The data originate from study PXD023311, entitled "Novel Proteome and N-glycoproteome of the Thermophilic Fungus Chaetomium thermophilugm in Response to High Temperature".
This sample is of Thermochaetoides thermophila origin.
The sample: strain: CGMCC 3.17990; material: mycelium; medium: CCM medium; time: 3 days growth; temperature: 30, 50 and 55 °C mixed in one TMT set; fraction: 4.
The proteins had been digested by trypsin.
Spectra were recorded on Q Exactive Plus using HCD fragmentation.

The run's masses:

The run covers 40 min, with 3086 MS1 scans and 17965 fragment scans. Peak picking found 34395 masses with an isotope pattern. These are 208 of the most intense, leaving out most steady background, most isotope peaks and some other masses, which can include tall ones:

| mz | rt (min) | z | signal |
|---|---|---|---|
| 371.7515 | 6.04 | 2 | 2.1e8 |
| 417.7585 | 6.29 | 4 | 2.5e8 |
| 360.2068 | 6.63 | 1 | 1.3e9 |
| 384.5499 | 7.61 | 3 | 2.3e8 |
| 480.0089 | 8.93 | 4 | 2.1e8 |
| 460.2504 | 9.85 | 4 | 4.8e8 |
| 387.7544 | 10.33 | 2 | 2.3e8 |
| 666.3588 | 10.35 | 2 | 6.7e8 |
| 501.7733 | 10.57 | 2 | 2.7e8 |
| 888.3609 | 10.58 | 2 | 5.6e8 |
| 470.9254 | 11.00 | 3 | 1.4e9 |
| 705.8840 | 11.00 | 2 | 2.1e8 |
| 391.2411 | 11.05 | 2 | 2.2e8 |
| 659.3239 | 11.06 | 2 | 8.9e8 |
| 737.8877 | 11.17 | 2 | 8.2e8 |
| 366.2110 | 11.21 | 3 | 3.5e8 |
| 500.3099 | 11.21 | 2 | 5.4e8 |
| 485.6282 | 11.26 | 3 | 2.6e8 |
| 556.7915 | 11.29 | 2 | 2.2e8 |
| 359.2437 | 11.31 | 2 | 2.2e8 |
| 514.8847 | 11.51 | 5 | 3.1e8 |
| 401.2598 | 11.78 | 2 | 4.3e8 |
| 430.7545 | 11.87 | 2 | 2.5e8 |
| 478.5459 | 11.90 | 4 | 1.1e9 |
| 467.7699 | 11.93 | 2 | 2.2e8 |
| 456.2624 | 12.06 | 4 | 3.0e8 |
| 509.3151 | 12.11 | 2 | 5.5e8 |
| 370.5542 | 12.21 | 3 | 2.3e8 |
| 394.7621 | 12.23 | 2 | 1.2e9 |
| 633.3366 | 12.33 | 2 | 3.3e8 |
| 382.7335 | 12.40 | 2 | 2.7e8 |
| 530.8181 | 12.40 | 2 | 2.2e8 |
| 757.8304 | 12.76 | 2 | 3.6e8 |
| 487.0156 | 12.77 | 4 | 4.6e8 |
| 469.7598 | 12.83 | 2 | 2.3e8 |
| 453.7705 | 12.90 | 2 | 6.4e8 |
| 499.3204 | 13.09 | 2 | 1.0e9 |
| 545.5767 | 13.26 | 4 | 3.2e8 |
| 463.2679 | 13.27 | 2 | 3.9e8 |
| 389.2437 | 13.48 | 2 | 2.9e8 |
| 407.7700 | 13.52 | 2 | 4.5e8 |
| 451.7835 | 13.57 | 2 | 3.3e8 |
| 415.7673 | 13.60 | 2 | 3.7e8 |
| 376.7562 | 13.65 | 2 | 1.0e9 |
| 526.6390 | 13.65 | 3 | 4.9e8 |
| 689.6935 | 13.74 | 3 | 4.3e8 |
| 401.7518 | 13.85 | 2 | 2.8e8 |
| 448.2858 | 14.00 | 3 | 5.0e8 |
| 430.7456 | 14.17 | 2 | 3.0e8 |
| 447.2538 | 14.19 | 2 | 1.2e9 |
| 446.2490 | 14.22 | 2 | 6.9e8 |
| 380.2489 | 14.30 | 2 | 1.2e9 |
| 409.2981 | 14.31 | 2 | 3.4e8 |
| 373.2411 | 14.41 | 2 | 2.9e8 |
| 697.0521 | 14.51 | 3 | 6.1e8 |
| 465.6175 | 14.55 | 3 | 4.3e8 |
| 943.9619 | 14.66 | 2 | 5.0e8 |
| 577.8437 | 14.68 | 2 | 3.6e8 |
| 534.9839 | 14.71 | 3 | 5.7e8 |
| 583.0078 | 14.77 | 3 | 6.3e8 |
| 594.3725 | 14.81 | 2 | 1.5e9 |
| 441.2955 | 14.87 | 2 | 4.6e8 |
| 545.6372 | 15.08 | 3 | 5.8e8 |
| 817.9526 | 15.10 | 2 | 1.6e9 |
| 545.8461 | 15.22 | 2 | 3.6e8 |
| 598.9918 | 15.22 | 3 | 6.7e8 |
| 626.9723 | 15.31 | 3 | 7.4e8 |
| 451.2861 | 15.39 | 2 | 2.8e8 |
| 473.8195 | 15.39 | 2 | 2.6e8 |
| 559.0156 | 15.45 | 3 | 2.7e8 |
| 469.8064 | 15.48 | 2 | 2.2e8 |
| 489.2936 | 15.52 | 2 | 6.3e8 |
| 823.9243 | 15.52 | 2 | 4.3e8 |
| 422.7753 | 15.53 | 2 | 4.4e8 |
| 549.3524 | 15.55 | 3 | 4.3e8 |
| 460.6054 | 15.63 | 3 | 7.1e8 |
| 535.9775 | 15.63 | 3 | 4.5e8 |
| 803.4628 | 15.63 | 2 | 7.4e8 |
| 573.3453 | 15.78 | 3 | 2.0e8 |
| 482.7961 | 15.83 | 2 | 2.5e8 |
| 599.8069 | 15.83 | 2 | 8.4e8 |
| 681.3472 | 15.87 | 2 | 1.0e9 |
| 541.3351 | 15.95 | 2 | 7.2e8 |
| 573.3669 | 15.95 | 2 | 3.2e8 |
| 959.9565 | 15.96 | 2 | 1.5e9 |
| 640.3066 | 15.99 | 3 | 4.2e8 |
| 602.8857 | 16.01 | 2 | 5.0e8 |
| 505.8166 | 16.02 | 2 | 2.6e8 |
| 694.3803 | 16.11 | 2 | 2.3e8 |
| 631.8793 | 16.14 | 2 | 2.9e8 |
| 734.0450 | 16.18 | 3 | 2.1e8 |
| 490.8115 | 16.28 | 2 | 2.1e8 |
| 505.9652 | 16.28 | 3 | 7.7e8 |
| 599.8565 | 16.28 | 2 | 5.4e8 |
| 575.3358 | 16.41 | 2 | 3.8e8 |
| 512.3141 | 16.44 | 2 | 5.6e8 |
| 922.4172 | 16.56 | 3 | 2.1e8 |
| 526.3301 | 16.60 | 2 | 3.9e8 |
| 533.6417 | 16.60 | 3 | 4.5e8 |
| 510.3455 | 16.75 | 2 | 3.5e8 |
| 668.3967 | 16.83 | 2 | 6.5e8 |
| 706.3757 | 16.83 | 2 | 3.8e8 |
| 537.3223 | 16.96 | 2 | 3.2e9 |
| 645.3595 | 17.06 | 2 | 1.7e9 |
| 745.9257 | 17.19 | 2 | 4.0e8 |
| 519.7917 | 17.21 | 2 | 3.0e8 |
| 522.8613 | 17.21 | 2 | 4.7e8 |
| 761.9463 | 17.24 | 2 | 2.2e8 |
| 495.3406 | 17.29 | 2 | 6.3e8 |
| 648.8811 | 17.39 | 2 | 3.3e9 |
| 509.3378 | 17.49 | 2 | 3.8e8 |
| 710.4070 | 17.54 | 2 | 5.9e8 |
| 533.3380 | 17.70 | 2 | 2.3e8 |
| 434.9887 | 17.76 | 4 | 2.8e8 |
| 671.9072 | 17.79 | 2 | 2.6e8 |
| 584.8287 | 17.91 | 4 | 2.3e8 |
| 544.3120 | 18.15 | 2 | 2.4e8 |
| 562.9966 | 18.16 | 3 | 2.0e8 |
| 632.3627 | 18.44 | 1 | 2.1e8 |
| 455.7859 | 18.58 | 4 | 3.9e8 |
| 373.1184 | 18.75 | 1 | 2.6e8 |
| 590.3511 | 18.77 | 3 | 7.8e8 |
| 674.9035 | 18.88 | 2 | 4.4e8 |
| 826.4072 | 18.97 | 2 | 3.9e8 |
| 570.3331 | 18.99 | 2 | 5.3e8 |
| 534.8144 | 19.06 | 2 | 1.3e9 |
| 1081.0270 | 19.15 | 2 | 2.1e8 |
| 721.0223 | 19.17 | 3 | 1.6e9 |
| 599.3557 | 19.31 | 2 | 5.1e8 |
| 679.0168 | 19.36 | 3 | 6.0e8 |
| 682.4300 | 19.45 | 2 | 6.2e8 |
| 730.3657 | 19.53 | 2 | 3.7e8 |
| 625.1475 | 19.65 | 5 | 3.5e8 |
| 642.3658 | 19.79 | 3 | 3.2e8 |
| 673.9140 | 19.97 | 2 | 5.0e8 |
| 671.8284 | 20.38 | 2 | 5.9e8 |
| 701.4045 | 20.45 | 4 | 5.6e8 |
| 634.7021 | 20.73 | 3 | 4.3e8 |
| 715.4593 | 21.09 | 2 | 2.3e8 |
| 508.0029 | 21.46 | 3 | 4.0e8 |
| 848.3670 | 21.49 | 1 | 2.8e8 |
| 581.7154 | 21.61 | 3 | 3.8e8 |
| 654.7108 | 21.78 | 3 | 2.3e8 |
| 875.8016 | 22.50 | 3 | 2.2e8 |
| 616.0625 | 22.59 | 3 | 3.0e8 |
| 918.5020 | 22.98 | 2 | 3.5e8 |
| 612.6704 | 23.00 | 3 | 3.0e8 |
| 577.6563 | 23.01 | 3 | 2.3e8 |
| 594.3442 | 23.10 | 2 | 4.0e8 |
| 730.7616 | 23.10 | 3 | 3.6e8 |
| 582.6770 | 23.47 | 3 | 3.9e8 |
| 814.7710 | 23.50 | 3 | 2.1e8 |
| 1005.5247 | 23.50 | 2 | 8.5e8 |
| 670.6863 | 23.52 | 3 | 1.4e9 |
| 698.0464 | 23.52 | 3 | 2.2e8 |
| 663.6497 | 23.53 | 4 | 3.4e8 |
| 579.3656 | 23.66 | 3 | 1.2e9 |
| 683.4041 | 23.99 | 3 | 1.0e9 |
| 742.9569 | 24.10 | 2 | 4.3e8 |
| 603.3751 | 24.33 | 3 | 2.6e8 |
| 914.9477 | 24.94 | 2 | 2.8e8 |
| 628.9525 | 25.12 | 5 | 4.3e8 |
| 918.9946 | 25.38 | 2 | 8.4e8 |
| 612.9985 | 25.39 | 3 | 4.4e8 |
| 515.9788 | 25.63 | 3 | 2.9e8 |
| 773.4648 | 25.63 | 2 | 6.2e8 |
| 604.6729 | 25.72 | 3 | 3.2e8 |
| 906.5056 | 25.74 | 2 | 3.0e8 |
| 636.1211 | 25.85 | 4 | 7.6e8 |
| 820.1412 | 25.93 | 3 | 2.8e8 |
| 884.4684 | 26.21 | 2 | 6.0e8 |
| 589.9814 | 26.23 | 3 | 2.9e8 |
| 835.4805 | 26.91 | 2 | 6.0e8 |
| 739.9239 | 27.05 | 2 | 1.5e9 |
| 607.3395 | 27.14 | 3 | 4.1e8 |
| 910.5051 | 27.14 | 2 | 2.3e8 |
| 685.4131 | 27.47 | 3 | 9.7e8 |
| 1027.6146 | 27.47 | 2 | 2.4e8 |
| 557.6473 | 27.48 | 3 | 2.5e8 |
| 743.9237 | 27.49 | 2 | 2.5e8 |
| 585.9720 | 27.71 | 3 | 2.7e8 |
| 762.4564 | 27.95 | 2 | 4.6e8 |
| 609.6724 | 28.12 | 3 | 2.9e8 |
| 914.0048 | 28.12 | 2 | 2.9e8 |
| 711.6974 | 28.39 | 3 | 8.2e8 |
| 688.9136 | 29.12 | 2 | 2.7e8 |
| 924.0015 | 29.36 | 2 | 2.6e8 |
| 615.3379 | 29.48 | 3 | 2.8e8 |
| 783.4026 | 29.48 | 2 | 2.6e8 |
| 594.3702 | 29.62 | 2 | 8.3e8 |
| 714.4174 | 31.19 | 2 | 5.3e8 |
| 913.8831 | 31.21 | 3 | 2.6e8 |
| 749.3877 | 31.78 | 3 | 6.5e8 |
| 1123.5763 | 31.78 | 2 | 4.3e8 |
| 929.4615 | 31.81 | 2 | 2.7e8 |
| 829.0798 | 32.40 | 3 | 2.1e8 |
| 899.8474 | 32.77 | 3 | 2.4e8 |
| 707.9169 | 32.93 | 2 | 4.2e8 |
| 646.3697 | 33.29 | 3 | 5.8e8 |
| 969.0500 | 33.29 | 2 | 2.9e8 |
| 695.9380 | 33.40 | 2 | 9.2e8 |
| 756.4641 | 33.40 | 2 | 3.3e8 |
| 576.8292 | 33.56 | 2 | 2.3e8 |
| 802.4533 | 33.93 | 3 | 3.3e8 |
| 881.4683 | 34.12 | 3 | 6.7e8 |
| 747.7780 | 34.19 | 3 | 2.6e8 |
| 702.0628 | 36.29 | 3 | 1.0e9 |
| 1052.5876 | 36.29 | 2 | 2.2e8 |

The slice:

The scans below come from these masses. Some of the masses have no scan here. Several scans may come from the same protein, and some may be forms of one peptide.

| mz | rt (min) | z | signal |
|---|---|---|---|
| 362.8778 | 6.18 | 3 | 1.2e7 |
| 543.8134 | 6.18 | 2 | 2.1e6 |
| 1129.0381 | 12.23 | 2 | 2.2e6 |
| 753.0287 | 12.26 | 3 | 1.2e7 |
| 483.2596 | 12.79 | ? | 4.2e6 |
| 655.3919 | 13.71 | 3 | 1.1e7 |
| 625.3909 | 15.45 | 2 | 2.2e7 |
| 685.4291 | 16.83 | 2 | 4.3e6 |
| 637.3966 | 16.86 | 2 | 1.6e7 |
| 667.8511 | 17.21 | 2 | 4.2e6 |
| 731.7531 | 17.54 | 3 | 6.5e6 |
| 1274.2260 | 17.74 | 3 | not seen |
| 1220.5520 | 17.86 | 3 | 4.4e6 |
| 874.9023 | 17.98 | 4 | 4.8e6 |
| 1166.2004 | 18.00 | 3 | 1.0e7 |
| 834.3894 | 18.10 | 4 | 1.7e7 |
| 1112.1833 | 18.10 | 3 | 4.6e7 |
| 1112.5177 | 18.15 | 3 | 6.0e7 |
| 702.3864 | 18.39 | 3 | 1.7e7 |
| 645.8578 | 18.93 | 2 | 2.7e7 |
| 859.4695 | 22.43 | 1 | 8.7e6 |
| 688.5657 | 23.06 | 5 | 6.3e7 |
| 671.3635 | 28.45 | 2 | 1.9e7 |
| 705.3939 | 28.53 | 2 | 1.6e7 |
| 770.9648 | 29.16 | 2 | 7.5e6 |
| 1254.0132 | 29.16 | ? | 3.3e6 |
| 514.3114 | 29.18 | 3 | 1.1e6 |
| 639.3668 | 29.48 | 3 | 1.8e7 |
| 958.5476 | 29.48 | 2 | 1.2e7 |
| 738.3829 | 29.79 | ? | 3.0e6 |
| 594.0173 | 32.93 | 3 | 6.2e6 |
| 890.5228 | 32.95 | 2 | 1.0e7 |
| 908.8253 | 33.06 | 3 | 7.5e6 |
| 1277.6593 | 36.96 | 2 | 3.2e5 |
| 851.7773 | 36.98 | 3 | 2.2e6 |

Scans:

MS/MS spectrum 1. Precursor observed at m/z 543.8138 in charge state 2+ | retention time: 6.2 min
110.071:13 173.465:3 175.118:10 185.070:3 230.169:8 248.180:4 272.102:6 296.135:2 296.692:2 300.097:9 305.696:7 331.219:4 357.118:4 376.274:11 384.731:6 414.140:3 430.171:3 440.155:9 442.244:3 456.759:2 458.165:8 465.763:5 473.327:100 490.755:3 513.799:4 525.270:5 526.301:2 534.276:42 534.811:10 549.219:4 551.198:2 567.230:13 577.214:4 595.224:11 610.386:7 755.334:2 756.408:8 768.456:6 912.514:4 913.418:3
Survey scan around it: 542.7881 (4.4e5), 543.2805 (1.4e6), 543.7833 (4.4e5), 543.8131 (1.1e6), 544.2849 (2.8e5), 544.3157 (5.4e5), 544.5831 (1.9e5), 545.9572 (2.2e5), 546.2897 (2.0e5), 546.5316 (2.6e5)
Best hit: (+229.16)-TNVPDRR
Conf.: 0.80
Next best: other (confidence 0.20)
Protein: AMP deaminase (CTHT_0003200, G0RZJ7, Chaetomium thermophilum), if the peptide is right
Interpreted peaks: precursor-H2O^2 at 534.811, y1 at 175.118, tag ion at 230.169, b5 at 756.408, b1 at 331.219, b6 at 912.514, b6^2 at 456.759

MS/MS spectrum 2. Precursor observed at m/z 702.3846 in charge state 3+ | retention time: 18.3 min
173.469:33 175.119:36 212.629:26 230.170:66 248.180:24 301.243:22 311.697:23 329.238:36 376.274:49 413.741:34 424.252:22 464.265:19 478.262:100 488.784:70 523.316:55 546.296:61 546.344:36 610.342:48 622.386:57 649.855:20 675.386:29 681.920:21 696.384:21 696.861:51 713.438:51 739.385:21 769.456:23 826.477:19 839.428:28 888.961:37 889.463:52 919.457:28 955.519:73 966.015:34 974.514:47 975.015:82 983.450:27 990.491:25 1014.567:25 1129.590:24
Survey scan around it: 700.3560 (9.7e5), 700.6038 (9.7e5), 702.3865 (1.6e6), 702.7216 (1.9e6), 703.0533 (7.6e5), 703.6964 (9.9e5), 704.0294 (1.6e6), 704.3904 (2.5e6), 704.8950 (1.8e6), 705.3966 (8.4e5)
Best hit: (+229.16)-VVGIDSVDDESK(+229.16)VER
Conf.: 0.90
Next best: none close
Protein: AMP deaminase (CTHT_0003200, G0RZJ7, Chaetomium thermophilum)
Interpreted peaks: y6^2 at 488.784, tag ion at 230.170, y7^2 at 546.296, y14^2 13C at 889.463, b5 at 713.438, y10^2 at 696.861, y14^2 at 888.961, y1 at 175.119, b1 at 329.238, b14^2 at 966.015, y13^2 at 839.428, b8 at 1014.567, b9 at 1129.590, a1 at 301.243, precursor-H2O^3 at 696.384

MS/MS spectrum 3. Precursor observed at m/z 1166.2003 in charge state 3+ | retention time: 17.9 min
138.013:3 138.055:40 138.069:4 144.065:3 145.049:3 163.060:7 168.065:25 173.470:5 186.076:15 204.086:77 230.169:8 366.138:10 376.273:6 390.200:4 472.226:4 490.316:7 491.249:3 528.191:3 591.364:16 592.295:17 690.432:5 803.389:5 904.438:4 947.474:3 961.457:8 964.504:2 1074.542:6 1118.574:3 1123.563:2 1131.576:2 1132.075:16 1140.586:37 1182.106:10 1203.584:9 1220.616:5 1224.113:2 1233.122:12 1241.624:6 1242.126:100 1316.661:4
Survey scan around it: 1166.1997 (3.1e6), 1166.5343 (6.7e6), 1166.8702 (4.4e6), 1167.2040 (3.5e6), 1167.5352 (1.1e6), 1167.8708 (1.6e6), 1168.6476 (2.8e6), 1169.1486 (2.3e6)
Best hit: (+229.16)-C(+57.02)TTPNTGIEIC(+57.02)N(+1216.42)VTNK(+229.16)
Conf.: 0.90
Next best: none close
Protein: C3H1-type domain-containing protein (CTHT_0018490, G0S2U2, Chaetomium thermophilum)
Interpreted peaks: Y1^2 at 1242.126, HexNAc oxonium at 204.086, HexNAc fragment oxonium at 138.055, Y0^2 at 1140.586, HexNAc-2H2O oxonium at 168.065, b3 at 592.295, y3 at 591.364, HexNAc-H2O oxonium at 186.076, HexHexNAc oxonium at 366.138, b9 at 1203.584, b7 at 961.457, tag ion at 230.169, y2 at 490.316, b8 at 1074.542, y1 at 376.273, b5 at 803.389, y4 at 690.432, b10 at 1316.661, b1 at 390.200, b6 at 904.438, b2 at 491.249, HexNAc fragment oxonium at 144.065, y6-NH3 at 947.474, Hex2HexNAc oxonium at 528.191, y6 at 964.504

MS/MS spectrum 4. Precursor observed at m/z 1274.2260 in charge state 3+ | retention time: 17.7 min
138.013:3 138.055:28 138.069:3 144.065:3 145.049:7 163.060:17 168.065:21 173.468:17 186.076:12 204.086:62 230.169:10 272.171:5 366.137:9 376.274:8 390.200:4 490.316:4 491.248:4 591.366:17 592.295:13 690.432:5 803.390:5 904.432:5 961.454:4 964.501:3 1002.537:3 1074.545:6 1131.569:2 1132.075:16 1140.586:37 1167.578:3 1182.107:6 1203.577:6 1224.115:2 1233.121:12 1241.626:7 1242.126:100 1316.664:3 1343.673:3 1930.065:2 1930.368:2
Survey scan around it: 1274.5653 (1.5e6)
Best hit: (+229.16)-C(+57.02)TTPNTGIEIC(+57.02)NVTNK(+229.16) plus an N-glycan near 1540 Da; its composition is open
Conf.: 0.90
Next best: none close
Protein: C3H1-type domain-containing protein (CTHT_0018490, G0S2U2, Chaetomium thermophilum)
Interpreted peaks: Y1^2 at 1242.126, HexNAc oxonium at 204.086, Y0^2 at 1140.586, HexNAc fragment oxonium at 138.055, HexNAc-2H2O oxonium at 168.065, y3 at 591.366, b3 at 592.295, HexNAc-H2O oxonium at 186.076, tag ion at 230.169, HexHexNAc oxonium at 366.137, y1 at 376.274, b9 at 1203.577, b8 at 1074.545, y4 at 690.432, b5 at 803.390, b6 at 904.432, y2 at 490.316, b7 at 961.454, b2 at 491.248, b1 at 390.200, y6 at 964.501, Y2^2 at 1343.673, b10 at 1316.664, HexNAc fragment oxonium at 144.065

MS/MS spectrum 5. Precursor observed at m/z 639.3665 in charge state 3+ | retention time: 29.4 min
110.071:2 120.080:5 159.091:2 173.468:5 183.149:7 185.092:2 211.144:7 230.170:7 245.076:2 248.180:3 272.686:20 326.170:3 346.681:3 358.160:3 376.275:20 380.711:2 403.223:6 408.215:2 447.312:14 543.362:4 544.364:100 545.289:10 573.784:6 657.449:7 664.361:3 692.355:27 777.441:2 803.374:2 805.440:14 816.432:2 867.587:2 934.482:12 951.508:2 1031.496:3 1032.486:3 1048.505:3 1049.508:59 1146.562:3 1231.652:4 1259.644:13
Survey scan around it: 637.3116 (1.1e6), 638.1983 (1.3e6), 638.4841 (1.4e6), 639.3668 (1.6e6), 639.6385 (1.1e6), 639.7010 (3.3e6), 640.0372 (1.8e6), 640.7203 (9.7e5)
Best hit: (+229.16)-NSNFLEDPLIPAK(+229.16)
Conf.: 0.99
Next best: none close
Protein: Endonuclease (CTHT_0069470, G0SHB9, Chaetomium thermophilum)
Interpreted peaks: y3 at 544.364, b7 at 1049.508, b4 at 692.355, y1 at 376.275, y3^2 at 272.686, y2 at 447.312, b5 at 805.440, b9 at 1259.644, b6 at 934.482, b3 at 545.289, y4 at 657.449, int(PL-CO) at 183.149, tag ion at 230.170, int(PL) at 211.144, imm F at 120.080, a9 at 1231.652, a4 at 664.361, b7-H2O at 1031.496, int(LED) at 358.160, b8 at 1146.562, int(DPL) at 326.170, b7-NH3 at 1032.486, int(ED) at 245.076, a5 at 777.441, y6 at 867.587

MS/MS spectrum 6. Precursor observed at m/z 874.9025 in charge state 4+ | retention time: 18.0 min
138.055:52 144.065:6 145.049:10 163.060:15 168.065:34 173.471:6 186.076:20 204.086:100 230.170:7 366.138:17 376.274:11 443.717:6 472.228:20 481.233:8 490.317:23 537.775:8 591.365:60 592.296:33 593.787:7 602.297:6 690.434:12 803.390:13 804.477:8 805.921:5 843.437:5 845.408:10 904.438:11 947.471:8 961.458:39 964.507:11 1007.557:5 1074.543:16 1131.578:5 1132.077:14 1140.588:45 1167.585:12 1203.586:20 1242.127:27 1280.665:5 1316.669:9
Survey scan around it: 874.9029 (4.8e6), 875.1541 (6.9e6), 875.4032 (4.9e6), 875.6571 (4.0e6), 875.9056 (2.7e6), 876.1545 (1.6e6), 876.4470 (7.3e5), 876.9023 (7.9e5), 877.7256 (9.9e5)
Best hit: (+229.16)-C(+57.02)TTPNTGIEIC(+57.02)N(+1216.42)VTNK(+229.16)
Conf.: 0.90
Next best: none close
Protein: C3H1-type domain-containing protein (CTHT_0018490, G0S2U2, Chaetomium thermophilum)
Interpreted peaks: HexNAc oxonium at 204.086, y3 at 591.365, HexNAc fragment oxonium at 138.055, Y0^2 at 1140.588, b7 at 961.458, HexNAc-2H2O oxonium at 168.065, b3 at 592.296, Y1^2 at 1242.127, y2 at 490.317, b9 at 1203.586, HexNAc-H2O oxonium at 186.076, HexHexNAc oxonium at 366.138, b8 at 1074.543, b5 at 803.390, y4 at 690.434, y1 at 376.274, y6 at 964.507, b6 at 904.438, b10 at 1316.669, y5 at 804.477, y6-NH3 at 947.471, tag ion at 230.170, HexNAc fragment oxonium at 144.065

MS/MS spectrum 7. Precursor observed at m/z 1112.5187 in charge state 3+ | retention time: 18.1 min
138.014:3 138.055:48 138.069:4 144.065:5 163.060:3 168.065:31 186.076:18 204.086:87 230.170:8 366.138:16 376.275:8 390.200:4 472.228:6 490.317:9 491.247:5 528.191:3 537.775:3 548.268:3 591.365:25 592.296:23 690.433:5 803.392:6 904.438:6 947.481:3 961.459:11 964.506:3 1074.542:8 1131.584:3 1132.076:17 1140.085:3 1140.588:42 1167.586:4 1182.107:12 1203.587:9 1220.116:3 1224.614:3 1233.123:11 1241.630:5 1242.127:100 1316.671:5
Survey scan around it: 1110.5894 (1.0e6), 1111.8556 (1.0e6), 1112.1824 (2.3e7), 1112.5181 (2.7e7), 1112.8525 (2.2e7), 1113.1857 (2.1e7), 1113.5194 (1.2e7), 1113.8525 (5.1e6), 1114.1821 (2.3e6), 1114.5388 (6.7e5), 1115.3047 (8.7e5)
Best hit: (+229.16)-C(+57.02)TTPNTGIEIC(+57.02)N(+1054.37)VTNK(+229.16) picked at isotope +1
Conf.: 0.90
Next best: none close
Protein: C3H1-type domain-containing protein (CTHT_0018490, G0S2U2, Chaetomium thermophilum)
Interpreted peaks: Y1^2 at 1242.127, HexNAc oxonium at 204.086, HexNAc fragment oxonium at 138.055, Y0^2 at 1140.588, HexNAc-2H2O oxonium at 168.065, y3 at 591.365, b3 at 592.296, HexNAc-H2O oxonium at 186.076, HexHexNAc oxonium at 366.138, b7 at 961.459, b9 at 1203.587, y2 at 490.317, tag ion at 230.170, b8 at 1074.542, y1 at 376.275, b6 at 904.438, b5 at 803.392, y4 at 690.433, b10 at 1316.671, HexNAc fragment oxonium at 144.065, b2 at 491.247, b1 at 390.200, Hex2HexNAc oxonium at 528.191, y6-NH3 at 947.481, y6 at 964.506

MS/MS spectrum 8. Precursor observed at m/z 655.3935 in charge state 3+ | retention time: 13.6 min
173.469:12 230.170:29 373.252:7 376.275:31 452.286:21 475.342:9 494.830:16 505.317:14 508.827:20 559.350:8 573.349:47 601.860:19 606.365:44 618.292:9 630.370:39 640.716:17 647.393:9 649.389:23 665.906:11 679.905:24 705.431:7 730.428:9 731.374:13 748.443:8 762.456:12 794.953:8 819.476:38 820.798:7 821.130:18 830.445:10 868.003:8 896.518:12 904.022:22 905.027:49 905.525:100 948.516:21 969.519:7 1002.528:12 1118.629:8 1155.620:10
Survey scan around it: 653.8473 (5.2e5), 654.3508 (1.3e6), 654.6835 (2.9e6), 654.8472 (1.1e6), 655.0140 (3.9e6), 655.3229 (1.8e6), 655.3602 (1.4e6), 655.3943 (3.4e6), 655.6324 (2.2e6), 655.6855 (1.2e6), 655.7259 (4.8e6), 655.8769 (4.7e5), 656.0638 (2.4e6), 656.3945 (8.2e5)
Best hit: (+229.16)-K(+229.16)GTTGLEGGVTEK(+229.16)
Conf.: 0.99
Next best: none close
Protein: Transmembrane protein (CTHT_0012080, G0S123, Chaetomium thermophilum)
Interpreted peaks: b7^2 at 573.349, y3 at 606.365, b9^2 at 630.370, y6 at 819.476, y1 at 376.275, tag ion at 230.170, b10^2 at 679.905, precursor-H2O^3 at 649.389, b5^2 at 452.286, y7 at 948.516, b6^2 at 508.827, b8^2 at 601.860, y2 at 505.317, y5 at 762.456, b11^2 at 730.428, y9 at 1118.629, b12^2 at 794.953, y4 at 705.431, b3^2 at 373.252

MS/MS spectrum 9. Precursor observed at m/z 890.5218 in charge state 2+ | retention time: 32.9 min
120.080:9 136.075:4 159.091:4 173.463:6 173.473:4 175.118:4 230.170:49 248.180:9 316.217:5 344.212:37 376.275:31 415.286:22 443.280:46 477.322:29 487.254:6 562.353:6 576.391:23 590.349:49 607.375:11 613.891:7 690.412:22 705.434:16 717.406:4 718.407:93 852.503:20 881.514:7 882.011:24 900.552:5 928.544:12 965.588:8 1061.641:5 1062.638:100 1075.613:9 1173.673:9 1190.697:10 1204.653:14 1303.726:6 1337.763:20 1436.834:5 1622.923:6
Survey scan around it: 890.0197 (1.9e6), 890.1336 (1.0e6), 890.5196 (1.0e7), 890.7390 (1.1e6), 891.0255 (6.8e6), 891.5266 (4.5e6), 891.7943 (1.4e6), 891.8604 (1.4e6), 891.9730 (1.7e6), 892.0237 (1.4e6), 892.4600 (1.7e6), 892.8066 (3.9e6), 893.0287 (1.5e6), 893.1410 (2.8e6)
Best hit: (+229.16)-NVFQPLFEVTK(+229.16)
Conf.: 0.99
Next best: none close
Protein: AMP deaminase (CTHT_0003200, G0RZJ7, Chaetomium thermophilum)
Interpreted peaks: y7 at 1062.638, b4 at 718.407, tag ion at 230.170, b3 at 590.349, b2 at 443.280, b1 at 344.212, y1 at 376.275, y2 at 477.322, precursor-NH3^2 at 882.011, y3 at 576.391, a2 at 415.286, a4 at 690.412, y9 at 1337.763, y5 at 852.503, y4 at 705.434, b8 at 1204.653, b6 at 928.544, y8 at 1190.697, imm F at 120.080, b7 at 1075.613, y8-NH3 at 1173.673, y6 at 965.588, precursor-H2O^2 at 881.514, int(PLFE) at 487.254, b9 at 1303.726, a3 at 562.353, a1 at 316.217, a6 at 900.552, y10 at 1436.834

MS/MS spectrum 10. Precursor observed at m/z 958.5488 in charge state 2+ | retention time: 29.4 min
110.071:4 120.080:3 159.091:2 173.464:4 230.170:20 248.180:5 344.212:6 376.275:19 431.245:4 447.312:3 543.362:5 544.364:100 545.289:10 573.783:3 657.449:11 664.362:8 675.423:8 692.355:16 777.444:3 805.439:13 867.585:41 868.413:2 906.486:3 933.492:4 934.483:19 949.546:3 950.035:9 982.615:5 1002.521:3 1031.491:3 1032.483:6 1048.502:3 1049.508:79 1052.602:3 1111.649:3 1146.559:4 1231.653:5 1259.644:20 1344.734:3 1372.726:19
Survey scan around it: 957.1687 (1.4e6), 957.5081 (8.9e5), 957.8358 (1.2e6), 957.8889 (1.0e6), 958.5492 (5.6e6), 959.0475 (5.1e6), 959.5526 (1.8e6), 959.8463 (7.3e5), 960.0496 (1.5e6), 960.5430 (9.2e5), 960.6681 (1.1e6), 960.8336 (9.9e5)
The same neutral mass as scan 5, in a different charge state and at about the same time. Shared peaks include scan 5's b7, b8, b9, y1, y2, y3, y4 and y6.
Best hit: (+229.16)-NSNFLEDPLIPAK(+229.16)
Conf.: 0.99
Next best: none close
Protein: Endonuclease (CTHT_0069470, G0SHB9, Chaetomium thermophilum)
Interpreted peaks: y3 at 544.364, b7 at 1049.508, y6 at 867.585, tag ion at 230.170, b9 at 1259.644, y1 at 376.275, b6 at 934.483, b10 at 1372.726, b4 at 692.355, b5 at 805.439, y4 at 657.449, b3 at 545.289, precursor-NH3^2 at 950.035, a4 at 664.362, b1 at 344.212, b7-NH3 at 1032.483, a9 at 1231.653, y7 at 982.615, b8 at 1146.559, b2 at 431.245, a10 at 1344.734, a5 at 777.444, precursor-H2O^2 at 949.546, y8 at 1111.649, imm F at 120.080, a6 at 906.486, y2 at 447.312, b7-H2O at 1031.491

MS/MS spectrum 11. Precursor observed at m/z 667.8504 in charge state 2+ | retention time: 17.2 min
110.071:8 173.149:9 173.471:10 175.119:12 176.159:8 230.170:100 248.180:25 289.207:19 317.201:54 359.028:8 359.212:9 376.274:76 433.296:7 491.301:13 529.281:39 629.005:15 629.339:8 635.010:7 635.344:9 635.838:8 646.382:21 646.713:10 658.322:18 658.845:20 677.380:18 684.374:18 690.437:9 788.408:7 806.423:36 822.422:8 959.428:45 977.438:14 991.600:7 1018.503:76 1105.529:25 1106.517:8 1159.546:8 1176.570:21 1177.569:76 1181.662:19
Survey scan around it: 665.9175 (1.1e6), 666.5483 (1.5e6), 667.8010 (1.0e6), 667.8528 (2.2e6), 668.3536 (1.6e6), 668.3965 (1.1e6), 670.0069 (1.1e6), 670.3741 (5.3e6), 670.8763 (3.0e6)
Best hit: (+229.16)-SPDEWDK(+229.16)
Conf.: 0.99
Next best: none close
Protein: AMP deaminase (CTHT_0003200, G0RZJ7, Chaetomium thermophilum)
Interpreted peaks: tag ion at 230.170, y6 at 1018.503, y1 at 376.274, b1 at 317.201, b6 at 959.428, b3 at 529.281, y4 at 806.423, precursor-H2O^2 at 658.845, a1 at 289.207, b4 at 658.322, y3 at 677.380, y2 at 491.301, y4-H2O at 788.408

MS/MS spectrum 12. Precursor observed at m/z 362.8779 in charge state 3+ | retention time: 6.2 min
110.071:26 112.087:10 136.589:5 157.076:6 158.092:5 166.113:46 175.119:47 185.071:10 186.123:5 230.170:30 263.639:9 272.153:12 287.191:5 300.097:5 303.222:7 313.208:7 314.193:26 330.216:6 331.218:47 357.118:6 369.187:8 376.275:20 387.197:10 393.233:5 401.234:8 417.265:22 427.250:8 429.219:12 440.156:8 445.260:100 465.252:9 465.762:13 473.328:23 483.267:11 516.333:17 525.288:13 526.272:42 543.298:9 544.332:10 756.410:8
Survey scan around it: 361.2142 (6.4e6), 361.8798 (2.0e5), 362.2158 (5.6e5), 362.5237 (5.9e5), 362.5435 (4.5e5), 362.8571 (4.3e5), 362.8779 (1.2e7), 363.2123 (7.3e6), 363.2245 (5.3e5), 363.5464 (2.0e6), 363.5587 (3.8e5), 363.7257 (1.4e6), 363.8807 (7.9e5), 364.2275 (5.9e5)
Best hit: (+229.16)-TNVPDRR
Conf.: 0.99
Next best: none close
Protein: AMP deaminase (CTHT_0003200, G0RZJ7, Chaetomium thermophilum)
Interpreted peaks: b2 at 445.260, y1 at 175.119, b1 at 331.218, y2^2 at 166.113, y4-NH3 at 526.272, tag ion at 230.170, y2-NH3 at 314.193, a2 at 417.265, a3 at 516.333, y4-H2O at 525.288, y3-NH3 at 429.219, y4^2 at 272.153, imm R-NH3 at 112.087, b3 at 544.332, y4 at 543.298, y4-NH3^2 at 263.639, b5 at 756.410, int(PDR) at 369.187, b2-H2O at 427.250, a1 at 303.222, y2-H2O at 313.208, y1-NH3 at 158.092

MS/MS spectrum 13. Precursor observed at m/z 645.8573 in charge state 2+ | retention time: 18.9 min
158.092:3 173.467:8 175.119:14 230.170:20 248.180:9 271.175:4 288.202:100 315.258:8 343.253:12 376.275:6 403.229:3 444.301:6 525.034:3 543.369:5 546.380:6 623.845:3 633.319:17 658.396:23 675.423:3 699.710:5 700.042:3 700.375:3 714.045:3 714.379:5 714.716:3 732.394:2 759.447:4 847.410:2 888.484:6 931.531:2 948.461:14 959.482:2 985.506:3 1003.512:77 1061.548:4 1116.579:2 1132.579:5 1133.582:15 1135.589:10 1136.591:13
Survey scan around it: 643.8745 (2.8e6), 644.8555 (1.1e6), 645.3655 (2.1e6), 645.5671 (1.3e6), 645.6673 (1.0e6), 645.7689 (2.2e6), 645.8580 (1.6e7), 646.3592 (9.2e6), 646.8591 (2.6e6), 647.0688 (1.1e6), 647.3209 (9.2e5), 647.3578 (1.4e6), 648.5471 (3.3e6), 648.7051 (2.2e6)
Best hit: (+229.16)-ITVDTEDIR
Conf.: 0.99
Next best: none close
Protein: Ubiquitin-like 1-activating enzyme E1A (CTHT_0025850, G0S685, Chaetomium thermophilum)
Interpreted peaks: y2 at 288.202, b7 at 1003.512, b4 at 658.396, tag ion at 230.170, y5 at 633.319, y8 at 948.461, y1 at 175.119, b1 at 343.253, a1 at 315.258, b2 at 444.301, b6 at 888.484, b3 at 543.369, y2-NH3 at 271.175, b5 at 759.447, b7-H2O at 985.506, y3 at 403.229, y1-NH3 at 158.092, y7 at 847.410

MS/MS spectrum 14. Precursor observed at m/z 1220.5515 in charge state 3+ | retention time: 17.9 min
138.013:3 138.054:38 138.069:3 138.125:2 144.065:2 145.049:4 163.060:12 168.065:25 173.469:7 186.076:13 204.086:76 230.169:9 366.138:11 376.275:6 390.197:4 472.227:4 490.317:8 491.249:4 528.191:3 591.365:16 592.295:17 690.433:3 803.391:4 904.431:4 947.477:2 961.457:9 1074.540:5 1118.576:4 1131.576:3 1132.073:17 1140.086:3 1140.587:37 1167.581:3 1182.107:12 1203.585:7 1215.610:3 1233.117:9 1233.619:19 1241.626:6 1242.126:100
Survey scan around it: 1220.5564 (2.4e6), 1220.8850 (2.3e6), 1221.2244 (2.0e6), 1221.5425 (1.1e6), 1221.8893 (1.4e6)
Best hit: (+229.16)-C(+57.02)TTPNTGIEIC(+57.02)N(+1378.48)VTNK(+229.16) picked at isotope +1
Conf.: 0.90
Next best: none close
Protein: C3H1-type domain-containing protein (CTHT_0018490, G0S2U2, Chaetomium thermophilum)
Interpreted peaks: Y1^2 at 1242.126, HexNAc oxonium at 204.086, HexNAc fragment oxonium at 138.054, Y0^2 at 1140.587, HexNAc-2H2O oxonium at 168.065, b3 at 592.295, y3 at 591.365, HexNAc-H2O oxonium at 186.076, HexHexNAc oxonium at 366.138, tag ion at 230.169, b7 at 961.457, y2 at 490.317, b9 at 1203.585, y1 at 376.275, b8 at 1074.540, b1 at 390.197, b2 at 491.249, b6 at 904.431, b5 at 803.391, y4 at 690.433, Hex2HexNAc oxonium at 528.191, HexNAc fragment oxonium at 144.065, y6-NH3 at 947.477

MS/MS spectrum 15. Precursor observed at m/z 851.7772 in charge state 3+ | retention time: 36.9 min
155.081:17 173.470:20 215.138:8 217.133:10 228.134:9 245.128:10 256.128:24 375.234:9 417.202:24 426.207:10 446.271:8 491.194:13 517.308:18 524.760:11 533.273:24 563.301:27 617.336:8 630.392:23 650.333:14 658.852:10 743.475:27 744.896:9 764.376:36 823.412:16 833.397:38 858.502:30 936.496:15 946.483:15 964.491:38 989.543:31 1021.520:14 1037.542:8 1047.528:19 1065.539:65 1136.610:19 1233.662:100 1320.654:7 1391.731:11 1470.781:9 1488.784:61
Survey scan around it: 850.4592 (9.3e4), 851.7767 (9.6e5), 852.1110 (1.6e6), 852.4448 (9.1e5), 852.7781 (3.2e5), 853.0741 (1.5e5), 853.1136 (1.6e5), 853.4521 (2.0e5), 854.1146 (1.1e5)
Best hit: (+229.16)-AFDSNSITPGTPFMDILAASLR
Conf.: 0.99
Next best: none close
Protein: 5'-3' exoribonuclease (CTHT_0008830, G0S058, Chaetomium thermophilum)
Interpreted peaks: y11 at 1233.662, b8 at 1065.539, y14 at 1488.784, b7 at 964.491, b6-H2O at 833.397, b5 at 764.376, y9 at 989.543, y8 at 858.502, y7 at 743.475, b3 at 563.301, int(TPG) at 256.128, y6 at 630.392, y10 at 1136.610, b8-H2O at 1047.528, y5 at 517.308, int(PG) at 155.081, b7-H2O at 946.483, a7 at 936.496, b4 at 650.333, int(PFMD) at 491.194, y13 at 1391.731, y12-H2O^2 at 658.852, int(PF-CO) at 217.133, int(PF) at 245.128, y14-H2O at 1470.781, y14^2 at 744.896, y3 at 375.234, y11^2 at 617.336, y4 at 446.271, a8 at 1037.542, int(IT) at 215.138, b11 at 1320.654

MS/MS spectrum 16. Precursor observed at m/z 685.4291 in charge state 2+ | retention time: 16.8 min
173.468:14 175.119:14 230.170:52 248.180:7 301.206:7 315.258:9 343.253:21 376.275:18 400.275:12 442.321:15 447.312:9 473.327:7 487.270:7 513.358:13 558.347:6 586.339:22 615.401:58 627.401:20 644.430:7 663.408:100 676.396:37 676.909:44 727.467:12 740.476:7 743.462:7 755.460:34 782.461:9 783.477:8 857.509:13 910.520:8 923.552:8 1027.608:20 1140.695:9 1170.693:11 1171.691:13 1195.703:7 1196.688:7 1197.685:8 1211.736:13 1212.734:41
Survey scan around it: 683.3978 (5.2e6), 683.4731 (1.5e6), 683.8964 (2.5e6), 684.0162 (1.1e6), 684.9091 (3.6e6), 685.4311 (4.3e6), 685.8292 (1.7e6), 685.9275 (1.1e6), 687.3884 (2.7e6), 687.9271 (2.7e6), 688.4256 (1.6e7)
Best hit: (+229.16)-IAPQNVAAK(+229.16)
Conf.: 0.35
Next best: other (confidence 0.65)
Protein: Uncharacterized protein (CTHT_0024180, G0S5B1, Chaetomium thermophilum), if the peptide is right
Interpreted peaks: tag ion at 230.170, b1 at 343.253, y8 at 1027.608, y1 at 376.275, a1 at 315.258, y2 at 447.312, b7 at 923.552

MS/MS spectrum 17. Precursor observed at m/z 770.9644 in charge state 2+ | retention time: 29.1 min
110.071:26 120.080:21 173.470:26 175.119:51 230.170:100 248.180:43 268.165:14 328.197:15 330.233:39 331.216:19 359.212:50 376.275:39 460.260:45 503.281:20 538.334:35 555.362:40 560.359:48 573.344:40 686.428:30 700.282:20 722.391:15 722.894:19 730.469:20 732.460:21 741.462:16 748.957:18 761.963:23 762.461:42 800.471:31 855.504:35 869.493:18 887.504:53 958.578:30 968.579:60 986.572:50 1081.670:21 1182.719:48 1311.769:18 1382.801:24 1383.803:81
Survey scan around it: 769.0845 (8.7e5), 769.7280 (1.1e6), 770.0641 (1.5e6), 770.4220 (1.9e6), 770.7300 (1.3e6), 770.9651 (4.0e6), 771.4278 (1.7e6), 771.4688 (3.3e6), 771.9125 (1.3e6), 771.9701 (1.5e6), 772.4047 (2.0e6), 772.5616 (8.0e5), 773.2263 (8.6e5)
Best hit: (+229.16)-ETILNSVPLGLR
Conf.: 0.99
Next best: none close
Protein: KH RNA-binding domain-containing protein (CTHT_0029580, G0S8E3, Chaetomium thermophilum)
Interpreted peaks: tag ion at 230.170, y9 at 968.579, b6 at 887.504, y1 at 175.119, b7 at 986.572, b1 at 359.212, y11 at 1182.719, b2 at 460.260, precursor-H2O^2 13C at 762.461, b3 at 573.344, y5 at 555.362, y8 at 855.504, y5-NH3 at 538.334, b5 at 800.471, b4 at 686.428, a7 at 958.578, precursor-H2O^2 at 761.963, y10 at 1081.670, a1 at 331.216, b6-H2O at 869.493, y7 at 741.462, y3-NH3 at 328.197, int(PLG) at 268.165

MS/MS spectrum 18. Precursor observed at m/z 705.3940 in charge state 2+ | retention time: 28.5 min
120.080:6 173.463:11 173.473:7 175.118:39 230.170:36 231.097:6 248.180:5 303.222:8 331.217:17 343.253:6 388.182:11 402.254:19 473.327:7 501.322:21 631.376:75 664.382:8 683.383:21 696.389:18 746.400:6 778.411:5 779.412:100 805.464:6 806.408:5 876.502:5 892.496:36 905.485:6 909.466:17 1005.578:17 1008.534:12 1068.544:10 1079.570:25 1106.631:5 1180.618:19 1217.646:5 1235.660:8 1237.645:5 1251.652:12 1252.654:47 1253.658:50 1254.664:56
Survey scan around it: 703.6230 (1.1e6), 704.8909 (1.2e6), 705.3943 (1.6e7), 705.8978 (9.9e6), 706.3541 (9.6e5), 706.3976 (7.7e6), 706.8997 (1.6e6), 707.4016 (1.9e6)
Best hit: (+229.16)-TAVYDLLTER
Conf.: 0.99
Next best: none close
Protein: AMP deaminase (CTHT_0003200, G0RZJ7, Chaetomium thermophilum)
Interpreted peaks: b5 at 779.412, y5 at 631.376, y1 at 175.118, b6 at 892.496, tag ion at 230.170, y9 at 1079.570, b3 at 501.322, b2 at 402.254, precursor-H2O^2 at 696.389, b7 at 1005.578, y7 at 909.466, b1 at 331.217, y8 at 1008.534, y3-NH3 at 388.182, b4 at 664.382, a1 at 303.222, b9 at 1235.660, a3 at 473.327, int(TE) at 231.097, y6 at 746.400, b8 at 1106.631
Probably mixed in: (+229.16)-LYVAEAFVNR [z=2] - b5 at 805.464, y7 at 806.408, b6 at 876.502, y8 at 905.485, y9 at 1068.544

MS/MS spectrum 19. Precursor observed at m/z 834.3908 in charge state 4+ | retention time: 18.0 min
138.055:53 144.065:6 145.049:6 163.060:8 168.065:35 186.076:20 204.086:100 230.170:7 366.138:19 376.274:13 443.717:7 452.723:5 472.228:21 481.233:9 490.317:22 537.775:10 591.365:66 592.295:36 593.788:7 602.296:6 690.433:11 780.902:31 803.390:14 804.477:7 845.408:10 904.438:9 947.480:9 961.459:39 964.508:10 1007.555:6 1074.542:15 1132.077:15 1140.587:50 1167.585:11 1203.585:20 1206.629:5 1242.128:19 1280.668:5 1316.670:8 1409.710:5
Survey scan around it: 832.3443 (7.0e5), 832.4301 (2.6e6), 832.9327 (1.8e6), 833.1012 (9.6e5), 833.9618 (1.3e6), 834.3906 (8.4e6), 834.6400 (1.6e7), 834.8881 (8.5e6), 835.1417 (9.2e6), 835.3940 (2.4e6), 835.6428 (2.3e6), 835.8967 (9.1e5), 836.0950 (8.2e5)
Best hit: (+229.16)-C(+57.02)TTPNTGIEIC(+57.02)N(+1054.37)VTNK(+229.16)
Conf.: 0.90
Next best: none close
Protein: C3H1-type domain-containing protein (CTHT_0018490, G0S2U2, Chaetomium thermophilum)
Interpreted peaks: HexNAc oxonium at 204.086, y3 at 591.365, HexNAc fragment oxonium at 138.055, Y0^2 at 1140.587, b7 at 961.459, b3 at 592.295, HexNAc-2H2O oxonium at 168.065, y2 at 490.317, HexNAc-H2O oxonium at 186.076, b9 at 1203.585, Y1^2 at 1242.128, HexHexNAc oxonium at 366.138, b8 at 1074.542, b5 at 803.390, y1 at 376.274, y4 at 690.433, y6 at 964.508, b6 at 904.438, y6-NH3 at 947.480, b10 at 1316.670, y5 at 804.477, tag ion at 230.170, HexNAc fragment oxonium at 144.065, y8 at 1206.629

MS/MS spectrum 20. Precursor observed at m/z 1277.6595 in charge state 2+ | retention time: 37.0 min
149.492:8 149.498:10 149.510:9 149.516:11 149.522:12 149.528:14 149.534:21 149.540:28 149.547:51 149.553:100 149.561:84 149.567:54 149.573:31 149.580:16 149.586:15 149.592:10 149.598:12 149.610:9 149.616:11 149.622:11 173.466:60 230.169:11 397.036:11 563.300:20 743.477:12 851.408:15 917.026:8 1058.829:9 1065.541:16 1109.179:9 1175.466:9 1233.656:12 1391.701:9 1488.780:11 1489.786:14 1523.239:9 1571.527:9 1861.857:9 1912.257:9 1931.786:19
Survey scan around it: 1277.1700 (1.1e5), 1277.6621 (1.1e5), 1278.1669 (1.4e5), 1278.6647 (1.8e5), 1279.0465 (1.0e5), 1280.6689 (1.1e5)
Best hit: (+229.16)-AFDSNSITPGTPFMDILAASLR picked at isotope +1
Conf.: 0.60
Next best: other (confidence 0.40)
Protein: 5'-3' exoribonuclease (CTHT_0008830, G0S058, Chaetomium thermophilum), if the peptide is right
Interpreted peaks: b3 at 563.300, b8 at 1065.541, b6 at 851.408, y14 13C at 1489.786, y7 at 743.477, y11 at 1233.656, tag ion at 230.169, y14 at 1488.780

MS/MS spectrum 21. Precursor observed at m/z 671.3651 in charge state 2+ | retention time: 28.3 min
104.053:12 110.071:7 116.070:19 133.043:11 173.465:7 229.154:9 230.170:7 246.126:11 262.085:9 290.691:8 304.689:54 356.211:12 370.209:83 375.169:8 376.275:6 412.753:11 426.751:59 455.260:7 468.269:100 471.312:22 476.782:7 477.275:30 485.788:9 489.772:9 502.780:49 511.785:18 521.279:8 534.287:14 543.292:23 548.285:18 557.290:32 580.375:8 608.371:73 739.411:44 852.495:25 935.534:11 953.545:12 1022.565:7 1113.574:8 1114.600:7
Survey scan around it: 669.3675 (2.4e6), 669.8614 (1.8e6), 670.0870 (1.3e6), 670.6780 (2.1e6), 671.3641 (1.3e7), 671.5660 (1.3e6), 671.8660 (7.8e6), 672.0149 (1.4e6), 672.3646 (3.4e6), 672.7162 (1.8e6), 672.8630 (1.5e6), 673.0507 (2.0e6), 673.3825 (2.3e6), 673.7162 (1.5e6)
Best hit: (+229.16)-LQHMLTC(+57.02)LP
Conf.: 0.95
Next best: none close
Protein: Acid phosphatase-like protein (CTHT_0072020, G0SFT1, Chaetomium thermophilum)
Interpreted peaks: b6-H2O^2 at 468.269, b4^2 at 370.209, b3 at 608.371, b5^2 at 426.751, b4 at 739.411, b7^2 at 557.290, b6^2 at 477.275, b5 at 852.495, b2 at 471.312, y1 at 116.070, b7-H2O^2 at 548.285, b6 at 953.545, imm M at 104.053, imm C(cam) at 133.043, b6-H2O at 935.534, int(TC(+57.02)) at 262.085, y2 at 229.154, a3 at 580.375, b7 at 1113.574, int(LTC(+57.02)) at 375.169, tag ion at 230.170, imm H at 110.071

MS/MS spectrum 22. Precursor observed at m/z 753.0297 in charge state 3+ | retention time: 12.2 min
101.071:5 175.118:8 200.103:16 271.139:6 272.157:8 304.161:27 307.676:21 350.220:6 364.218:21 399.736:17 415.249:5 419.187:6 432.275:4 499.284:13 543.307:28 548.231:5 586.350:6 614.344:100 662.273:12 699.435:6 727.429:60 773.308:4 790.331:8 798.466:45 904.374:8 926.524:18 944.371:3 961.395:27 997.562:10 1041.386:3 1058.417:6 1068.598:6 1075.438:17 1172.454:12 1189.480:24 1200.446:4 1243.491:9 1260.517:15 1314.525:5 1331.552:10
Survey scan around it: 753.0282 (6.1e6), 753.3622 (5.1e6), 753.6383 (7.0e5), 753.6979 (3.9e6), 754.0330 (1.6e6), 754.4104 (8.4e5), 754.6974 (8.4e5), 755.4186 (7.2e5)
Best hit: (+229.16)-NAQAIAQAANNGNQNEDER
Conf.: 0.99
Next best: none close
Protein: non-specific serine/threonine protein kinase (CTHT_0007940, G0RZX2, Chaetomium thermophilum)
Interpreted peaks: b4 at 614.344, b5 at 727.429, b6 at 798.466, b3 at 543.307, y8 at 961.395, y2 at 304.161, y10 at 1189.480, b7 at 926.524, y9 at 1075.438, int(AQ) at 200.103, y11 at 1260.517, y5 at 662.273, y10-NH3 at 1172.454, y12 at 1331.552, b8 at 997.562, y11-NH3 at 1243.491, y7 at 904.374, y6 at 790.331, y1 at 175.118, a5 at 699.435, int(AQA) at 271.139, a4 at 586.350, y3 at 419.187, b9 at 1068.598, y9-NH3 at 1058.417, y4 at 548.231, y12-NH3 at 1314.525, imm Q at 101.071, b2 at 415.249, y6-NH3 at 773.308, y8-NH3 at 944.371

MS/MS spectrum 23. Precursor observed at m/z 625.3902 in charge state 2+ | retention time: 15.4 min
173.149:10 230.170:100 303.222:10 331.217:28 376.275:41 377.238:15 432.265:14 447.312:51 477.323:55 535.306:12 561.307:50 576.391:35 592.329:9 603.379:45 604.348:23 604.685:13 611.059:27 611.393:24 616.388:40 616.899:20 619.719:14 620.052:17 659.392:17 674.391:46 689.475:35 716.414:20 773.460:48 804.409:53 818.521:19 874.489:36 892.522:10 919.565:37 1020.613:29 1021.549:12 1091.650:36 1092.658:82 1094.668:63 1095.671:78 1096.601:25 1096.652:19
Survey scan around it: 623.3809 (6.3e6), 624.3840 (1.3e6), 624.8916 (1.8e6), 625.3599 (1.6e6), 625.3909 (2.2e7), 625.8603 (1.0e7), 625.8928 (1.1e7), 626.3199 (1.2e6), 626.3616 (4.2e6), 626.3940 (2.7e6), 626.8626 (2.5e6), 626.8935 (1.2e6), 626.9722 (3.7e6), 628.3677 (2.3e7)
Best hit: (+229.16)-TTELVTK(+229.16)
Conf.: 0.99
Next best: none close
Protein: Ubiquitin-like 1-activating enzyme E1A (CTHT_0025850, G0S685, Chaetomium thermophilum)
Interpreted peaks: tag ion at 230.170, y2 at 477.323, b3 at 561.307, b5 at 773.460, b4 at 674.391, y1 at 376.275, precursor-H2O^2 at 616.388, y6 at 919.565, y4 at 689.475, y3 at 576.391, b1 at 331.217, y5 at 818.521, b2 at 432.265, a1 at 303.222
Probably mixed in: (+229.16)-FGTGPDAK(+229.16) [z=2] - y2 at 447.312, b3 at 535.306, b4 at 592.329, y4 at 659.392, y5 at 716.414, b6 at 804.409

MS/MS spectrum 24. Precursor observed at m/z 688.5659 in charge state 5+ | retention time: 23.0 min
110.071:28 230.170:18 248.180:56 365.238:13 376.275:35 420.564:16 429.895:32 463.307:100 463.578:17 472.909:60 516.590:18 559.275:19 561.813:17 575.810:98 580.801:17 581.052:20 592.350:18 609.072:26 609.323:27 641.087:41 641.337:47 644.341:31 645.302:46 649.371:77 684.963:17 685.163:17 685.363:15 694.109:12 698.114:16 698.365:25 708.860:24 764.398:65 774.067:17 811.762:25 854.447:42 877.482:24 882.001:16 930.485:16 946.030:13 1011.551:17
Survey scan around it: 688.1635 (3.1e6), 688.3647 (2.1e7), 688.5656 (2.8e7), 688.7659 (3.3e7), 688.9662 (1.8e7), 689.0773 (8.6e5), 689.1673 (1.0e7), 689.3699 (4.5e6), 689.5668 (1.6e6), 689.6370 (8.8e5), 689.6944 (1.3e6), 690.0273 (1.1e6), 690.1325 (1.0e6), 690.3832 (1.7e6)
Best hit: not identified

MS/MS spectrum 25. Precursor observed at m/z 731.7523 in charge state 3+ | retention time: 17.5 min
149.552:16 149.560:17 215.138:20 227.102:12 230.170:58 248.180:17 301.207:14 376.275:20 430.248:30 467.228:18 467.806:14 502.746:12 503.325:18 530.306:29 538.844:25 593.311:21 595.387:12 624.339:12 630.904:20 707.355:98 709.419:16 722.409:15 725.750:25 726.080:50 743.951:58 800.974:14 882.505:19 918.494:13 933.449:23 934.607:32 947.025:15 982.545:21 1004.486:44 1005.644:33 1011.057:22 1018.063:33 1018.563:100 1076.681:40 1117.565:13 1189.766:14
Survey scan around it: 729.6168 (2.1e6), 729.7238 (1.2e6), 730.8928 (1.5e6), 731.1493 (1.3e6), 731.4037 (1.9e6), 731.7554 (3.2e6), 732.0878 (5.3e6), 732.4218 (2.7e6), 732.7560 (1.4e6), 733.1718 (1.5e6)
Best hit: (+229.16)-AEYNPEAIAASNK(+229.16)K(+229.16)
Conf.: 0.99
Next best: none close
Protein: Putative pre-mRNA polyadenylation factor (CTHT_0031970, G0S4X1, Chaetomium thermophilum)
Interpreted peaks: b4 at 707.355, y10^2 at 743.951, tag ion at 230.170, precursor-NH3^3 at 726.080, b7 at 1004.486, y6 at 1076.681, y5 at 1005.644, y4 at 934.607, b2 at 430.248, y6^2 at 538.844, precursor-H2O^3 at 725.750, b6 at 933.449, b3 at 593.311, y8^2 at 630.904, y1 at 376.275, y12^2 at 882.505, y5^2 at 503.325, y13^2 at 947.025, y4^2 at 467.806, b1 at 301.207, y11^2 at 800.974, y7 at 1189.766, b8 at 1117.565, y7^2 at 595.387, int(PE) at 227.102

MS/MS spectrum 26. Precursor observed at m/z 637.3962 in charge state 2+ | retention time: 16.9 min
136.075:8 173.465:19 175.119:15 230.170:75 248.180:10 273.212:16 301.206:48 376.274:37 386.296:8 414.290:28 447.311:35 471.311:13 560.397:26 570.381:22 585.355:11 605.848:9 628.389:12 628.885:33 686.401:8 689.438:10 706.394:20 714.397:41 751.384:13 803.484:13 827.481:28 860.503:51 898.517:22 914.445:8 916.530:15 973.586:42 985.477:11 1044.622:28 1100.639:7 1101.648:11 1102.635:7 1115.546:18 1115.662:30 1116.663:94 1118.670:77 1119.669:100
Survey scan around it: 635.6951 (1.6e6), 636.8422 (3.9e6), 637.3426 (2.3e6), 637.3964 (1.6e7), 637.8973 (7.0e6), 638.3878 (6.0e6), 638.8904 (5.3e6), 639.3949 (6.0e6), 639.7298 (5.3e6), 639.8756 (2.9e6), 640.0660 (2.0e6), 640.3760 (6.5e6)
Best hit: (+229.16)-ALGNEIAK(+229.16)
Conf.: 0.99
Next best: none close
Protein: Ubiquitin-like 1-activating enzyme E1A (CTHT_0025850, G0S685, Chaetomium thermophilum)
Interpreted peaks: tag ion at 230.170, y6 at 860.503, b1 at 301.206, y7 at 973.586, b5 at 714.397, y1 at 376.274, y2 at 447.311, precursor-NH3^2 at 628.885, b2 at 414.290, b6 at 827.481, y3 at 560.397, b7 at 898.517, a1 at 273.212, y5 at 803.484, b3 at 471.311, precursor-H2O^2 at 628.389, b4 at 585.355, y4 at 689.438, a2 at 386.296, a5 at 686.401

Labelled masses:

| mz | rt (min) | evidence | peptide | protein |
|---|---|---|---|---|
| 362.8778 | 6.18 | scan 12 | (+229.16)-TNVPDRR | AMP deaminase (G0RZJ7) |
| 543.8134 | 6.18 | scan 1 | (+229.16)-TNVPDRR (uncertain) | AMP deaminase (G0RZJ7), if the peptide is right |
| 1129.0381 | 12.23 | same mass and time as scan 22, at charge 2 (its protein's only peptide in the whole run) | (+229.16)-NAQAIAQAANNGNQNEDER | non-specific serine/threonine protein kinase (G0RZX2) (rests on one peptide) |
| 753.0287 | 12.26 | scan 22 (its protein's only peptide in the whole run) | (+229.16)-NAQAIAQAANNGNQNEDER | non-specific serine/threonine protein kinase (G0RZX2) (rests on one peptide) |
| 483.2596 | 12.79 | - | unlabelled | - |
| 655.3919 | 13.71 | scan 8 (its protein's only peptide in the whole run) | (+229.16)-K(+229.16)GTTGLEGGVTEK(+229.16) | Transmembrane protein (G0S123) (rests on one peptide) |
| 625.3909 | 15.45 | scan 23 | (+229.16)-TTELVTK(+229.16) | Ubiquitin-like 1-activating enzyme E1A (G0S685) |
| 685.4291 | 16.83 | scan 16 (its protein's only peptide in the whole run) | (+229.16)-IAPQNVAAK(+229.16) (only a guess) | Uncharacterized protein (G0S5B1), if the peptide is right (rests on one peptide) |
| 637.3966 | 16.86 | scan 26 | (+229.16)-ALGNEIAK(+229.16) | Ubiquitin-like 1-activating enzyme E1A (G0S685) |
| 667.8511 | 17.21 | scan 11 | (+229.16)-SPDEWDK(+229.16) | AMP deaminase (G0RZJ7) |
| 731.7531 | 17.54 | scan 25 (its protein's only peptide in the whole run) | (+229.16)-AEYNPEAIAASNK(+229.16)K(+229.16) | Putative pre-mRNA polyadenylation factor (G0S4X1) (rests on one peptide) |
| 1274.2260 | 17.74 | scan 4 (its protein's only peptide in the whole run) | (+229.16)-C(+57.02)TTPNTGIEIC(+57.02)NVTNK(+229.16), glycosylated (about 1540 Da of glycan, composition uncertain) | C3H1-type domain-containing protein (G0S2U2) (rests on one peptide) |
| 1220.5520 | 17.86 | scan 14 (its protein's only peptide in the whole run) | (+229.16)-C(+57.02)TTPNTGIEIC(+57.02)N(+1378.48)VTNK(+229.16) picked at isotope +1 | C3H1-type domain-containing protein (G0S2U2) (rests on one peptide) |
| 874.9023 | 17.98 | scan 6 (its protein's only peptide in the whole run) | (+229.16)-C(+57.02)TTPNTGIEIC(+57.02)N(+1216.42)VTNK(+229.16) | C3H1-type domain-containing protein (G0S2U2) (rests on one peptide) |
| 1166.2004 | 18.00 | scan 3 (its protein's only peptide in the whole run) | (+229.16)-C(+57.02)TTPNTGIEIC(+57.02)N(+1216.42)VTNK(+229.16) | C3H1-type domain-containing protein (G0S2U2) (rests on one peptide) |
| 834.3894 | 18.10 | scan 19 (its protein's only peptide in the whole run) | (+229.16)-C(+57.02)TTPNTGIEIC(+57.02)N(+1054.37)VTNK(+229.16) | C3H1-type domain-containing protein (G0S2U2) (rests on one peptide) |
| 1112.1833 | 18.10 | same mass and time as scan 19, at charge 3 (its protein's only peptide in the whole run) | (+229.16)-C(+57.02)TTPNTGIEIC(+57.02)N(+1054.37)VTNK(+229.16) | C3H1-type domain-containing protein (G0S2U2) (rests on one peptide) |
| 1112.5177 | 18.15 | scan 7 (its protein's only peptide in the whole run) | (+229.16)-C(+57.02)TTPNTGIEIC(+57.02)N(+1054.37)VTNK(+229.16) picked at isotope +1 | C3H1-type domain-containing protein (G0S2U2) (rests on one peptide) |
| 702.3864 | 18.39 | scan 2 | (+229.16)-VVGIDSVDDESK(+229.16)VER | AMP deaminase (G0RZJ7) |
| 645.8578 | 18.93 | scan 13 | (+229.16)-ITVDTEDIR | Ubiquitin-like 1-activating enzyme E1A (G0S685) |
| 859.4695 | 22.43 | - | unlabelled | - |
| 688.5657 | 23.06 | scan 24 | unlabelled | - |
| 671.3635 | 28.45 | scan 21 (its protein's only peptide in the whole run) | (+229.16)-LQHMLTC(+57.02)LP | Acid phosphatase-like protein (G0SFT1) (rests on one peptide) |
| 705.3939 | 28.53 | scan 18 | (+229.16)-TAVYDLLTER | AMP deaminase (G0RZJ7) |
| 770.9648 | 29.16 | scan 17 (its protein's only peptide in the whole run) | (+229.16)-ETILNSVPLGLR | KH RNA-binding domain-containing protein (G0S8E3) (rests on one peptide) |
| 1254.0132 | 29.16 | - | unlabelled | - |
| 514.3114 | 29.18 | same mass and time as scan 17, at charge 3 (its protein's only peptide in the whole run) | (+229.16)-ETILNSVPLGLR | KH RNA-binding domain-containing protein (G0S8E3) (rests on one peptide) |
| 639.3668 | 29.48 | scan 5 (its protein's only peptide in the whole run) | (+229.16)-NSNFLEDPLIPAK(+229.16) | Endonuclease (G0SHB9) (rests on one peptide) |
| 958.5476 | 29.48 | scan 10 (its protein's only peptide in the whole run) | (+229.16)-NSNFLEDPLIPAK(+229.16) | Endonuclease (G0SHB9) (rests on one peptide) |
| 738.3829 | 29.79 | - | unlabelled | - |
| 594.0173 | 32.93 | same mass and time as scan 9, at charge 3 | (+229.16)-NVFQPLFEVTK(+229.16) | AMP deaminase (G0RZJ7) |
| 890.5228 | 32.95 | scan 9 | (+229.16)-NVFQPLFEVTK(+229.16) | AMP deaminase (G0RZJ7) |
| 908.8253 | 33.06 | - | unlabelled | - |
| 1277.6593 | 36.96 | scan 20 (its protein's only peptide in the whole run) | (+229.16)-AFDSNSITPGTPFMDILAASLR picked at isotope +1 (uncertain) | 5'-3' exoribonuclease (G0S058), if the peptide is right (rests on one peptide) |
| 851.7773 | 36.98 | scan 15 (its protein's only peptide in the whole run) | (+229.16)-AFDSNSITPGTPFMDILAASLR | 5'-3' exoribonuclease (G0S058) (rests on one peptide) |

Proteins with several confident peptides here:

- Scans 2, 9, 11, 12 and 18: 5 peptides of AMP deaminase (CTHT_0003200, G0RZJ7, Chaetomium thermophilum). These scans cover residues 128-137, 650-656, 699-709, 724-738 and 935-941 of its 1142 residues. Scan 1 may belong here too.
- Scans 13, 23 and 26: 3 peptides of Ubiquitin-like 1-activating enzyme E1A (CTHT_0025850, G0S685, Chaetomium thermophilum). These scans cover residues 51-58, 115-123 and 215-221 of its 385 residues.